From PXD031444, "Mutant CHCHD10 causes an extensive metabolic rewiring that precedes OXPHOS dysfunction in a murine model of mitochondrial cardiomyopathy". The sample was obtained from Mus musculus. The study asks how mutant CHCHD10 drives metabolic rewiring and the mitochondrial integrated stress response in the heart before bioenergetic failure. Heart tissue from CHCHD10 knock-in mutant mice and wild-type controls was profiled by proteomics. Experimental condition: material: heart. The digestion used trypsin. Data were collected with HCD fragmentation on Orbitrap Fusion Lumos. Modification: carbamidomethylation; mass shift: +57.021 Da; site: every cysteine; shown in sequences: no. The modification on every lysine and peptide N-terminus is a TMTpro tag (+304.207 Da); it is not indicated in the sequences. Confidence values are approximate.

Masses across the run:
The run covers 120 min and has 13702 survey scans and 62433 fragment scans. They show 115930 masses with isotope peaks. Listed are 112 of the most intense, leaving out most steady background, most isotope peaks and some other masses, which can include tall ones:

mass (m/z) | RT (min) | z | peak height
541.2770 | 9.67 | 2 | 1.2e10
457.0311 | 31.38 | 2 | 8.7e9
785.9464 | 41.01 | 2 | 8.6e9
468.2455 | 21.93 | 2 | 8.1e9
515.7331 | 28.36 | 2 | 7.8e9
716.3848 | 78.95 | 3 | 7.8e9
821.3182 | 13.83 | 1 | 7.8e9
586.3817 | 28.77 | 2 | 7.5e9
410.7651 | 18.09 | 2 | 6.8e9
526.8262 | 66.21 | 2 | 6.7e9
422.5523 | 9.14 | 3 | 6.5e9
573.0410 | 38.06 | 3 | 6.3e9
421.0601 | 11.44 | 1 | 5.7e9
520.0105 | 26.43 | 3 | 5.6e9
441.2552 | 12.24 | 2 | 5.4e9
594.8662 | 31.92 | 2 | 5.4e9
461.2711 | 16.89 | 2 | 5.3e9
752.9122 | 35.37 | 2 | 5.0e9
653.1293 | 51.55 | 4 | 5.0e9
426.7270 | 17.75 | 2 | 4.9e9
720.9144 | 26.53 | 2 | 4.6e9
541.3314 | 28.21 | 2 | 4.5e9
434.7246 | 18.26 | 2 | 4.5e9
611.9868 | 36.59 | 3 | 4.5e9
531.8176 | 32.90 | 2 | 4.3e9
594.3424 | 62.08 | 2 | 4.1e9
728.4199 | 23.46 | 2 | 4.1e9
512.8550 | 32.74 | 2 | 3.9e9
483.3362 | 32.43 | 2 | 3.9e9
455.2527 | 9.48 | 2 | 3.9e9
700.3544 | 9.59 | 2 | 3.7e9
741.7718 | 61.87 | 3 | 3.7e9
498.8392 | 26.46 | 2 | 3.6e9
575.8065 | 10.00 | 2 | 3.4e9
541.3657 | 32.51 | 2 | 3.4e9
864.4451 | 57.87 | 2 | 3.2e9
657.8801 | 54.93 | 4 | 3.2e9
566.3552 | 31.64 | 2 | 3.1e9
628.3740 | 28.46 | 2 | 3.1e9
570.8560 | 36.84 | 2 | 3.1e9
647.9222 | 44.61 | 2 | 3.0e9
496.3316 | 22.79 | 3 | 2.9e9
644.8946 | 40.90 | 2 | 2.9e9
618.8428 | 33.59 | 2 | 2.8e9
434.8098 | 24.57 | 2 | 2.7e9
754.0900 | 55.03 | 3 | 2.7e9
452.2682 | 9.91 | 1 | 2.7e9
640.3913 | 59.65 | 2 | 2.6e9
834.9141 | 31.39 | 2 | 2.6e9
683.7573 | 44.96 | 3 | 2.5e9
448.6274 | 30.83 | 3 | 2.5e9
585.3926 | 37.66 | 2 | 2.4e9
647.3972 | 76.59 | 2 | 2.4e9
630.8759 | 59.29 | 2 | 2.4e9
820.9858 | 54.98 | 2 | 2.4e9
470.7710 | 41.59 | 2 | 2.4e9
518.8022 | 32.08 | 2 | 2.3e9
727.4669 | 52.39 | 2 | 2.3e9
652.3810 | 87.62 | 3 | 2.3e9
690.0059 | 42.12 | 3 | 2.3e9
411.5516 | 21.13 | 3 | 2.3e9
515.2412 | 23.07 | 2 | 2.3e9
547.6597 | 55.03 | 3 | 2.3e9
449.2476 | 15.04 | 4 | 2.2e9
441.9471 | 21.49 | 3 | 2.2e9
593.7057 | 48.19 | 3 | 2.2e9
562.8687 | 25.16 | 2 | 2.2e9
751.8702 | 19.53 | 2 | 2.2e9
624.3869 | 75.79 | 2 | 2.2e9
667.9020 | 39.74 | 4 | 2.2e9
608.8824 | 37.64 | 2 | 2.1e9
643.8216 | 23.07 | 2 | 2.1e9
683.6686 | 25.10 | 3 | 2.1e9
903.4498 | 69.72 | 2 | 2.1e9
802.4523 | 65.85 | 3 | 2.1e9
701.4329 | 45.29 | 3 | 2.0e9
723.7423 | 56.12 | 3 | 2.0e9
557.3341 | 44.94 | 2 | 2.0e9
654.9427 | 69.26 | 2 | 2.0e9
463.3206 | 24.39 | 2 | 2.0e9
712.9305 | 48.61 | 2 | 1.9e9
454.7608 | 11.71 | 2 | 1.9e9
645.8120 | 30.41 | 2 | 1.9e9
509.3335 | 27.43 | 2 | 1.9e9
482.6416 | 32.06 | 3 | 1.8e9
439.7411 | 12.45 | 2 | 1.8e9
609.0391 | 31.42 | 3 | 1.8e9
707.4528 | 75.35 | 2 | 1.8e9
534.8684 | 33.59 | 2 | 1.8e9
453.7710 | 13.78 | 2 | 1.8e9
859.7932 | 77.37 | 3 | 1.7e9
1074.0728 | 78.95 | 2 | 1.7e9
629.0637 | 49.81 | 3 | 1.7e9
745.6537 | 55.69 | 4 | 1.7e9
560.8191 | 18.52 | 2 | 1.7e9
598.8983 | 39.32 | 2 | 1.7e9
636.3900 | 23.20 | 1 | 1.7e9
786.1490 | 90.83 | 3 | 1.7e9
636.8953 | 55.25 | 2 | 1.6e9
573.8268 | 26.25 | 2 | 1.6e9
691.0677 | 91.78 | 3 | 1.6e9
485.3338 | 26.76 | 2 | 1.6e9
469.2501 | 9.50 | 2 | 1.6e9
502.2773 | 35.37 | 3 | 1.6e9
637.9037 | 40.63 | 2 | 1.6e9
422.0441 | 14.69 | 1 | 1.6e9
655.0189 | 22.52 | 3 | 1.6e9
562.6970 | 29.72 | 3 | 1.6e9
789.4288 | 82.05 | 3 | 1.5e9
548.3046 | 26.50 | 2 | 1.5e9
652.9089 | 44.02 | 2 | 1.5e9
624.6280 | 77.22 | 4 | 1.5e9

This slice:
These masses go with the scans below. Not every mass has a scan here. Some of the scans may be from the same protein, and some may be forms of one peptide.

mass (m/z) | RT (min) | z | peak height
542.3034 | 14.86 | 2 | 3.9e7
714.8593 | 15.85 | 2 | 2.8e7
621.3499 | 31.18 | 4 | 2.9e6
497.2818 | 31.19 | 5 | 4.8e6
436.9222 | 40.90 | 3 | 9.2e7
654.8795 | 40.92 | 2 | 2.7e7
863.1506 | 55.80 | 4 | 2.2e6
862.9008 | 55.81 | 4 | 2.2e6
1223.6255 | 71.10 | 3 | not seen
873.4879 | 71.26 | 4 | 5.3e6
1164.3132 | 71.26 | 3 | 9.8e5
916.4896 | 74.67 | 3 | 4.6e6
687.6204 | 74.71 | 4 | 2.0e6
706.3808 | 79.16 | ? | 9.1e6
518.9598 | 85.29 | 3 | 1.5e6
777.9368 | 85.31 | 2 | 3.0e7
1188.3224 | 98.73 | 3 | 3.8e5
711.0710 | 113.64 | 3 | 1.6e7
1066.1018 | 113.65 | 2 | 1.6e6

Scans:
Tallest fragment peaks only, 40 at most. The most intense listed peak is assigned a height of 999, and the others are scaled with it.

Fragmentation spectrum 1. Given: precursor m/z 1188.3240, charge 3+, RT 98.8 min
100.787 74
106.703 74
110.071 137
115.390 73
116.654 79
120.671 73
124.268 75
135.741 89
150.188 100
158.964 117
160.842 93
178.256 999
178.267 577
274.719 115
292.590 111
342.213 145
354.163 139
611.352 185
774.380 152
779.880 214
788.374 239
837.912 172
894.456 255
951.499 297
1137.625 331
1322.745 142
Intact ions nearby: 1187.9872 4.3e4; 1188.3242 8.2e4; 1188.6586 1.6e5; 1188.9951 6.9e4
Leading candidate: CAATNAAGTTQSHVLLLVQALPQISTPPEIR selected as M+1 (0.60)
Peak assignments:
ion	m/z
y10	1137.625
b15++	894.456
b13++	788.374
y5	611.352
b14++	837.912
Imm-H	110.071

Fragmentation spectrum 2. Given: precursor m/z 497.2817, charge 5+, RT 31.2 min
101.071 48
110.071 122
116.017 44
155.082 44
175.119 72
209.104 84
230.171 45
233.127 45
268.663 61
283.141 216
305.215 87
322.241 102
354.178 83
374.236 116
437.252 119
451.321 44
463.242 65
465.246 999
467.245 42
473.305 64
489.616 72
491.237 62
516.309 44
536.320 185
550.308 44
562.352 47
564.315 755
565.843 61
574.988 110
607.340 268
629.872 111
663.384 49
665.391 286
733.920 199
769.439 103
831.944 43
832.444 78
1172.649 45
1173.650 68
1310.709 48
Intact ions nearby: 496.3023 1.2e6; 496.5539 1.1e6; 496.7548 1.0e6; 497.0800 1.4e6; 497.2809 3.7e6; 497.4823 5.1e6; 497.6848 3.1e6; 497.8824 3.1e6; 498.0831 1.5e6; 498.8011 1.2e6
Leading candidate: CVVPGQAHAQVTWHKR (0.99)
Peak assignments:
ion	m/z
b1	465.246
b2	564.315
y8++	665.391
y13+++	607.340
int PGQ	283.141
y9++	733.920
a2	536.320
Imm-H	110.071
a1	437.252
y7++	629.872
y12+++	574.988
y10++	769.439
cleaved tag	305.215
int AH	209.104
int PGQA	354.178
y1	175.119
y9+++	489.616
int PGQAH	491.237
y6++	565.843
b3	663.384
Imm-Q	101.071
y5++	516.309
int PG	155.082

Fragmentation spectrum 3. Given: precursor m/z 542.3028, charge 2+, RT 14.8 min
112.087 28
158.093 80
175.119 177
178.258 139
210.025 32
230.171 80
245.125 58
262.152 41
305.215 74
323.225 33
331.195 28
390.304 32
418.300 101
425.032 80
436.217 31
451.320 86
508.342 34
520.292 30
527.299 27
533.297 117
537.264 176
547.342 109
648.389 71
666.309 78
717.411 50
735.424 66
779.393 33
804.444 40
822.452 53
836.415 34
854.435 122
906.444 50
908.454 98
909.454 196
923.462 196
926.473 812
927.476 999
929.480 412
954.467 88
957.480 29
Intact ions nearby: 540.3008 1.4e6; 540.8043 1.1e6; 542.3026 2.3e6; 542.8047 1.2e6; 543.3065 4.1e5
Leading candidate: IETSSSR (0.99)
Peak assignments:
ion	m/z
y1	175.119
y5	537.264
parent-H2O++	533.297
b2	547.342
b1	418.300
y1-NH3	158.093
y6	666.309
cleaved tag	305.215
b3	648.389
b4	735.424
y2-NH3	245.125
b5	822.452
b4-H2O	717.411
y2	262.152
b5-H2O	804.444
a1	390.304
y4	436.217
Imm-R-NH3	112.087

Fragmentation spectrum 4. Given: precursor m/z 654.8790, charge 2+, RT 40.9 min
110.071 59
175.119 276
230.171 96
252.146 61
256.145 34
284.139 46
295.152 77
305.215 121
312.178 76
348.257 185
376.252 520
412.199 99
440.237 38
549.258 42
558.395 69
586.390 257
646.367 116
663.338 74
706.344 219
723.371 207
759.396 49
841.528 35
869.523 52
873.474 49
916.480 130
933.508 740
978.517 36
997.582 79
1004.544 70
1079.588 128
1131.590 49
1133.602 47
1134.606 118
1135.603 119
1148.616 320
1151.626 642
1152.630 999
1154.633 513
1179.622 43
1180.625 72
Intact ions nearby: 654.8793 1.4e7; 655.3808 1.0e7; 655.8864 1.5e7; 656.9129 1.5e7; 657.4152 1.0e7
Leading candidate: APLPWQHR (0.99)
Peak assignments:
ion	m/z
y7	933.508
b1	376.252
y1	175.119
b3	586.390
y5-NH3	706.344
y5	723.371
a1	348.257
y7-NH3	916.480
cleaved tag	305.215
parent-NH3++	646.367
int PWQ	412.199
b6	997.582
y2-NH3	295.152
y2	312.178
a3	558.395
Imm-H	110.071
b5	869.523
int PLPWQH	759.396
int PW	284.139
int PWQH	549.258
y3	440.237
a5	841.528
int PW-CO	256.145

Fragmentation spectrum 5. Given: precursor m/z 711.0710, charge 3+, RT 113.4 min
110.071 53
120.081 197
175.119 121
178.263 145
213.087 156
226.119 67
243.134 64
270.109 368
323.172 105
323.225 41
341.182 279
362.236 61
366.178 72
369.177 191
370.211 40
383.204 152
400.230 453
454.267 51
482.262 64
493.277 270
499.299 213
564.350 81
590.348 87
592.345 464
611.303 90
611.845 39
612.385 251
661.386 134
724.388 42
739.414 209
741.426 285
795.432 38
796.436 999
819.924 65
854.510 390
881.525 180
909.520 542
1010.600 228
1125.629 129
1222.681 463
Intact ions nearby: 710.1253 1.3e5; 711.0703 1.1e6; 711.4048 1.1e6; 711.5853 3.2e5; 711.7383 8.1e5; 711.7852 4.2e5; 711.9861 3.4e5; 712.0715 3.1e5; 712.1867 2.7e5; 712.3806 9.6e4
Leading candidate: GMVFGIPDGVLELVPQR (0.99)
Peak assignments:
ion	m/z
b5	796.436
b6	909.520
b3	592.345
y11	1222.681
y3	400.230
y7	854.510
int PDG	270.109
y6	741.426
b2	493.277
y5	612.385
y9	1010.600
y4	499.299
b4	739.414
Imm-F	120.081
int PDGV	369.177
a6	881.525
int PD	213.087
y3-NH3	383.204
y10	1125.629
y1	175.119
int PDGVLE	611.303
a3	564.350
int PQ	226.119
int LE	243.134
int PDGVL	482.262
b1	362.236
y11++	611.845

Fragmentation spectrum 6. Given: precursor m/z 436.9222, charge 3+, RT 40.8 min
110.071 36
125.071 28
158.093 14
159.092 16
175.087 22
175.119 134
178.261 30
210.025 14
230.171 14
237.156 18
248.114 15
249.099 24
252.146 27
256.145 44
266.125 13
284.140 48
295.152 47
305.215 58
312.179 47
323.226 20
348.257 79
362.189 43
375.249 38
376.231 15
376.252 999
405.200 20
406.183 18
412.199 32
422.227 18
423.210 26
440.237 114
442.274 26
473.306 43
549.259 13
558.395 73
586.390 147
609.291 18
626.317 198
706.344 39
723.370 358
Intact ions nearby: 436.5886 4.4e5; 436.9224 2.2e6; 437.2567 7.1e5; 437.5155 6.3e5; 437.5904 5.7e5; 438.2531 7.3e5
The same neutral mass as scan 4, at another charge and at about the same time. The peaks in common include scan 4's b1, b3, y1, y2, y3 and y5.
Leading candidate: APLPWQHR (0.99)
Peak assignments:
ion	m/z
b1	376.252
y5	723.370
y4	626.317
b3	586.390
y1	175.119
y3	440.237
a1	348.257
a3	558.395
cleaved tag	305.215
int PW	284.140
y2	312.179
y2-NH3	295.152
int PW-CO	256.145
y5++	362.189
b2	473.306
y5-NH3	706.344
Imm-H	110.071
int PWQ	412.199
y3-NH3	423.210
y4-NH3	609.291
y3-H2O	422.227
Imm-W	159.092
y1-NH3	158.093
int PWQH	549.259
int QH	266.125

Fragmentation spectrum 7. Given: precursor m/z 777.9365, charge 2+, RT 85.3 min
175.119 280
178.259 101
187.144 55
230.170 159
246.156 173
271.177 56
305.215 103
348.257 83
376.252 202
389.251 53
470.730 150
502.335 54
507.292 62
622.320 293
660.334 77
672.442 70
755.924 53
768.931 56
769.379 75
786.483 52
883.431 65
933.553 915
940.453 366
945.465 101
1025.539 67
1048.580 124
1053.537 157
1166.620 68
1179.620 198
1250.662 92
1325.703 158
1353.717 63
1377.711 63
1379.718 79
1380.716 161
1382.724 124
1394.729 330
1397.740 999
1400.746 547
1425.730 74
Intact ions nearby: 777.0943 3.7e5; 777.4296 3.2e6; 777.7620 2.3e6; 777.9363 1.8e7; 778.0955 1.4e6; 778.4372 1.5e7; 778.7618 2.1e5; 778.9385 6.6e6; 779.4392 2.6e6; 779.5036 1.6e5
Leading candidate: AMDFNGILTIR (0.99)
Peak assignments:
ion	m/z
y8	933.553
b6	940.453
b3	622.320
y1	175.119
b1	376.252
y10	1179.620
b7	1053.537
y9	1048.580
cleaved tag	305.215
a1	348.257
y6	672.442
b8	1166.620
a7	1025.539
b5	883.431
b2	507.292
y2-NH3	271.177
parent-H2O++	768.931
y4	502.335
y3	389.251
y7	786.483

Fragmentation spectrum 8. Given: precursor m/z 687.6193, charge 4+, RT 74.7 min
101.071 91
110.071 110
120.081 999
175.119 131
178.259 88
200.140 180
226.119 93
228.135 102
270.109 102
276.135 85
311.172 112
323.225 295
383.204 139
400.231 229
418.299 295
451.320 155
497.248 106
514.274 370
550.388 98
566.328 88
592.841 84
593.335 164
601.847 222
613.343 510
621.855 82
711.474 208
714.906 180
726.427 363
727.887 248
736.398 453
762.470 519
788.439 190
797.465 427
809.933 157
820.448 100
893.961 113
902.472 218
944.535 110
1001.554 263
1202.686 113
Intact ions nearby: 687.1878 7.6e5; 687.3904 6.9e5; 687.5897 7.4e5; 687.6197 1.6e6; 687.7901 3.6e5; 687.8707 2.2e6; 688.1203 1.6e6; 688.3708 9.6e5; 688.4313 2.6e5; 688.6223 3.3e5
Leading candidate: QLISTHFAPGDFQGFALVNPQR (0.98)
Peak assignments:
ion	m/z
Imm-F	120.081
y5	613.343
b11++	736.398
y7	797.465
y4	514.274
y6	726.427
y9	1001.554
b11-NH3++	727.887
y3	400.231
b8++	601.847
b14++	902.472
b8-NH3++	593.335
b12++	809.933
y3-NH3	383.204
y1	175.119
b14-NH3++	893.961
b8	1202.686
int VNP	311.172
y8	944.535
Imm-H	110.071
y4-NH3	497.248
int PGD	270.109
int PQ	226.119
Imm-Q	101.071
b7++	566.328
int FQ	276.135
b8-H2O++	592.841

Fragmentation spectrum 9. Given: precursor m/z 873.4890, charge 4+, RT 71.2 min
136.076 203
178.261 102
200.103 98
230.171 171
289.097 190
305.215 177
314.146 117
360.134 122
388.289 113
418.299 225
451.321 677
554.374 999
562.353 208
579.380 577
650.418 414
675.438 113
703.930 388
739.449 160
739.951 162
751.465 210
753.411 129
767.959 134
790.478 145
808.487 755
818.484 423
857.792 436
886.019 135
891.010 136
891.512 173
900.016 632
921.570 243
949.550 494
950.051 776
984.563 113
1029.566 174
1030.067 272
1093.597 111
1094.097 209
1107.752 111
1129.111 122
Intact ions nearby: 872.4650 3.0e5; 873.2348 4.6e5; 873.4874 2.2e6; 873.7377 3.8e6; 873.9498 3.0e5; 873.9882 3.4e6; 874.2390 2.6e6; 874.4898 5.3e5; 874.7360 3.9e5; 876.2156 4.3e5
Leading candidate: IASVKPSDAGTYVCQAQNALGTAQK (0.99)
Peak assignments:
ion	m/z
b5++	554.374
b13++ isotope	950.051
y5	808.487
y1	451.321
b12++	900.016
y2	579.380
b13++	949.550
b11++	818.484
y3	650.418
b8++	703.930
b14++ isotope	1030.067
y6	921.570
b1	418.299
y4	751.465
b15++ isotope	1094.097
y2-NH3	562.353
Imm-Y	136.076
int CQ	289.097
cleaved tag	305.215
b14++	1029.566
b12-H2O++ isotope	891.512
b9++ isotope	739.951
b9++	739.449
y5-H2O	790.478
b12-H2O++	891.010
b10++	767.959
int CQA	360.134
b16++	1129.111
int AQN	314.146
b4	675.438
b15++	1093.597
int QA	200.103

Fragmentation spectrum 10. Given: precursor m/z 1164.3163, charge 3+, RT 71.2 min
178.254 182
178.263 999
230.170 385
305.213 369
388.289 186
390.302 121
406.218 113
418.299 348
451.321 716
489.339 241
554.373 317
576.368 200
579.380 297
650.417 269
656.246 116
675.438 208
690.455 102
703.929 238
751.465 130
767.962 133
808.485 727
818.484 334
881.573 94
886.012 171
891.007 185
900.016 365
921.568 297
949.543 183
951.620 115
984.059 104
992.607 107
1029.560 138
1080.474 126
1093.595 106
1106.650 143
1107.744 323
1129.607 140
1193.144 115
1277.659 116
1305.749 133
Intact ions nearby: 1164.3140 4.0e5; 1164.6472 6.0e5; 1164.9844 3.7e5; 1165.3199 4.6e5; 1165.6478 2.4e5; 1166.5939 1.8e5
The same neutral mass as scan 9, in a different charge state and at about the same time. The peaks in common include scan 9's b14++, b15++, y1, y2, y3, y4, y5 and y6.
Leading candidate: IASVKPSDAGTYVCQAQNALGTAQK (0.99)
Peak assignments:
ion	m/z
y5	808.485
y1	451.321
cleaved tag	305.213
b12++	900.016
b1	418.299
b11++	818.484
b5	1107.744
b5++	554.373
y2	579.380
y6	921.568
y3	650.417
b2	489.339
b8++	703.929
b4	675.438
b3	576.368
b12-H2O++	891.007
b13++	949.543
y8	1106.650
b14++	1029.560
y10	1305.749
b10++	767.962
y4	751.465
a1	390.302
b17++	1193.144
y7	992.607
b15++	1093.595

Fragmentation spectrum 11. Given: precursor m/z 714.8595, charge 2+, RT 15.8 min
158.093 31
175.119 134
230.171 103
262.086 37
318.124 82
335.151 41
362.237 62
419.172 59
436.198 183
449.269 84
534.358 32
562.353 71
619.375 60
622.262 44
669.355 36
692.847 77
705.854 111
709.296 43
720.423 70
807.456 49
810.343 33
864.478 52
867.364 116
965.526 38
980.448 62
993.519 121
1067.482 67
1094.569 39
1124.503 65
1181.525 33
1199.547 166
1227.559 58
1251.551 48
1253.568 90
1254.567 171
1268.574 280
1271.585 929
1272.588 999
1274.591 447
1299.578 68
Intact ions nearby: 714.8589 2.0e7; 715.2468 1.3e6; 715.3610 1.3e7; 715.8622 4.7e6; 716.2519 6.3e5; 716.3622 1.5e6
Leading candidate: GSLGTSGETCR (0.99)
Peak assignments:
ion	m/z
y3	436.198
y1	175.119
b8	993.519
y8	867.364
parent-H2O++	705.854
b2	449.269
y2-NH3	318.124
b3	562.353
b5	720.423
y10	1067.482
b1	362.237
y9	980.448
b4	619.375
y3-NH3	419.172
b7	864.478
b6	807.456
y5	622.262
y6	709.296
y2	335.151
b9	1094.569
a8	965.526
y7	810.343
a3	534.358
y1-NH3	158.093

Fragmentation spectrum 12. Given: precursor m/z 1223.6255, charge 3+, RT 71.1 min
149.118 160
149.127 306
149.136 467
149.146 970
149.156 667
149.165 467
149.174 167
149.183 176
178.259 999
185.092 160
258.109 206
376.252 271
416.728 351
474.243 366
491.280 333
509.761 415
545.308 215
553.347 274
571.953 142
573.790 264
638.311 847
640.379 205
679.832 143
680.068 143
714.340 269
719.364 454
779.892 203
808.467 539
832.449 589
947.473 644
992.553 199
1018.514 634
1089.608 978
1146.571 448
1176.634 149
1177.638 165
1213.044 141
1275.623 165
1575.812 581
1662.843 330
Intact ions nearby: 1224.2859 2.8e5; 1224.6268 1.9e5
Leading candidate: AN[Deamidated]NNIDAQETSIMISVSPSTNSPP[Oxidation]APASPAPIR (0.90)
Peak assignments:
ion	m/z
y11	1089.608
b6	947.473
b7	1018.514
b5	832.449
y16	1575.812
y8	808.467
b4	719.364
b8	1146.571
b2	491.280
y17	1662.843
y5	553.347
b1	376.252
y11++	545.308
int QE	258.109
y6	640.379
y16-NH3++	779.892
y10	992.553
b9	1275.623
y12 isotope	1177.638
int SP	185.092
y12	1176.634

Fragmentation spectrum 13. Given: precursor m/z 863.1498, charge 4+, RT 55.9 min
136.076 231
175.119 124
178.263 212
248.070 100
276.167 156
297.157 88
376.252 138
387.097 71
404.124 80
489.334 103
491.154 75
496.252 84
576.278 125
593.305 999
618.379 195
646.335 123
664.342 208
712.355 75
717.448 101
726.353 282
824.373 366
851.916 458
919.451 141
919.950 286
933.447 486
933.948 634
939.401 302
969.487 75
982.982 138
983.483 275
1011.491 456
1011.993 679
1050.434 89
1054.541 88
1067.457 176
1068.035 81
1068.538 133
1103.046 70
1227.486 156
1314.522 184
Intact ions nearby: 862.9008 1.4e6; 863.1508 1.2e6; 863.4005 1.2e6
Leading candidate: ALEVEECRCPPGYVGLSCQDCAPGYTR selected as M+1 (0.99)
Peak assignments:
ion	m/z
y5	593.305
b15++ isotope	1011.993
b13++ isotope	933.948
b13++	933.447
b12++	851.916
b15++	1011.491
y7	824.373
y8	939.401
b9++	726.353
b14++ isotope	983.483
Imm-Y	136.076
y6	664.342
b3	618.379
y11	1314.522
y9	1067.457
y2	276.167
y10	1227.486
b14++	982.982
b1	376.252
b16++ isotope	1068.538
y5-NH3	576.278
y1	175.119
b8++	646.335
b2	489.334
b4	717.448
int SC	248.070
y9-NH3	1050.434
y5++	297.157
y4	496.252
b16++	1068.035
int CQD	404.124
int SCQD	491.154
b17-NH3++	1103.046

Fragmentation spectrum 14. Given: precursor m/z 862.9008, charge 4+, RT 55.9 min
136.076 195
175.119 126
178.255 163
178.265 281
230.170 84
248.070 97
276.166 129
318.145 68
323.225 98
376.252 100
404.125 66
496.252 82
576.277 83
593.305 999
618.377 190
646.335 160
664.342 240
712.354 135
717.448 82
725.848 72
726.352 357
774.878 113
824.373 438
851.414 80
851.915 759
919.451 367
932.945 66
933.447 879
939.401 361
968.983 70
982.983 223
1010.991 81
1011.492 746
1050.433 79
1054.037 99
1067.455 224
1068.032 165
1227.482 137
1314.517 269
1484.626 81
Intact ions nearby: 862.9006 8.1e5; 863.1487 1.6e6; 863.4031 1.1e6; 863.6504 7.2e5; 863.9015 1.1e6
Leading candidate: ALEVEECRCPPGYVGLSCQDCAPGYTR (0.99)
Peak assignments:
ion	m/z
y5	593.305
b13++	933.447
b12++	851.915
b15++	1011.492
y7	824.373
y8	939.401
b9++	726.352
y11	1314.517
y6	664.342
y9	1067.455
b14++	982.983
Imm-Y	136.076
b3	618.377
b16++	1068.032
b8++	646.335
y10	1227.482
y2	276.166
y1	175.119
b10++	774.878
b1	376.252
int SC	248.070
y5-NH3	576.277
b4	717.448
y4	496.252
y13	1484.626
y9-NH3	1050.433
int PGY	318.145
int CQD	404.125

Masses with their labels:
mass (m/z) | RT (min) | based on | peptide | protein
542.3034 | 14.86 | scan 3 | IETSSSR | Hspg2
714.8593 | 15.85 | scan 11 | GSLGTSGETCR | Hspg2
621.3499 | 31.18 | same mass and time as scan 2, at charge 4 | CVVPGQAHAQVTWHKR | Hspg2
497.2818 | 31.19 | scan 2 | CVVPGQAHAQVTWHKR | Hspg2
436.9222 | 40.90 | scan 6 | APLPWQHR | Hspg2
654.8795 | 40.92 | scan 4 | APLPWQHR | Hspg2
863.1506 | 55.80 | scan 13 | ALEVEECRCPPGYVGLSCQDCAPGYTR selected as M+1 | Hspg2
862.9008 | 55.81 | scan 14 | ALEVEECRCPPGYVGLSCQDCAPGYTR | Hspg2
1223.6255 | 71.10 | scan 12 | AN[Deamidated]NNIDAQETSIMISVSPSTNSPP[Oxidation]APASPAPIR | Hspg2
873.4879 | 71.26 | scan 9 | IASVKPSDAGTYVCQAQNALGTAQK | Hspg2
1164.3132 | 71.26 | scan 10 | IASVKPSDAGTYVCQAQNALGTAQK | Hspg2
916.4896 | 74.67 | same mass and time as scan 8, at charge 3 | QLISTHFAPGDFQGFALVNPQR | Hspg2
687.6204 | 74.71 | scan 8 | QLISTHFAPGDFQGFALVNPQR | Hspg2
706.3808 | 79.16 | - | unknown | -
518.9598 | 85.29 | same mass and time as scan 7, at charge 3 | AMDFNGILTIR | Hspg2
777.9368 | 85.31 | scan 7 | AMDFNGILTIR | Hspg2
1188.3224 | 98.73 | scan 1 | CAATNAAGTTQSHVLLLVQALPQISTPPEIR selected as M+1 (uncertain) | Hspg2, if the peptide is right
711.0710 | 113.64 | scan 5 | GMVFGIPDGVLELVPQR | Hspg2
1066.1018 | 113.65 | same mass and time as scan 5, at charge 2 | GMVFGIPDGVLELVPQR | Hspg2

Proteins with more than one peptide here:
- Scans 2, 3, 4, 5, 6, 7, 8, 9, 10, 11, 12, 13 and 14: 10 peptides of Basement membrane-specific heparan sulfate proteoglycan core protein (Hspg2, Q05793). These scans cover residues 486-502, 883-893, 1342-1363, 1524-1550, 1817-1827, 2023-2055, 2153-2159, 2170-2185, 2493-2517 and 2571-2578 of its 3707 residues. Scan 1 may belong here too.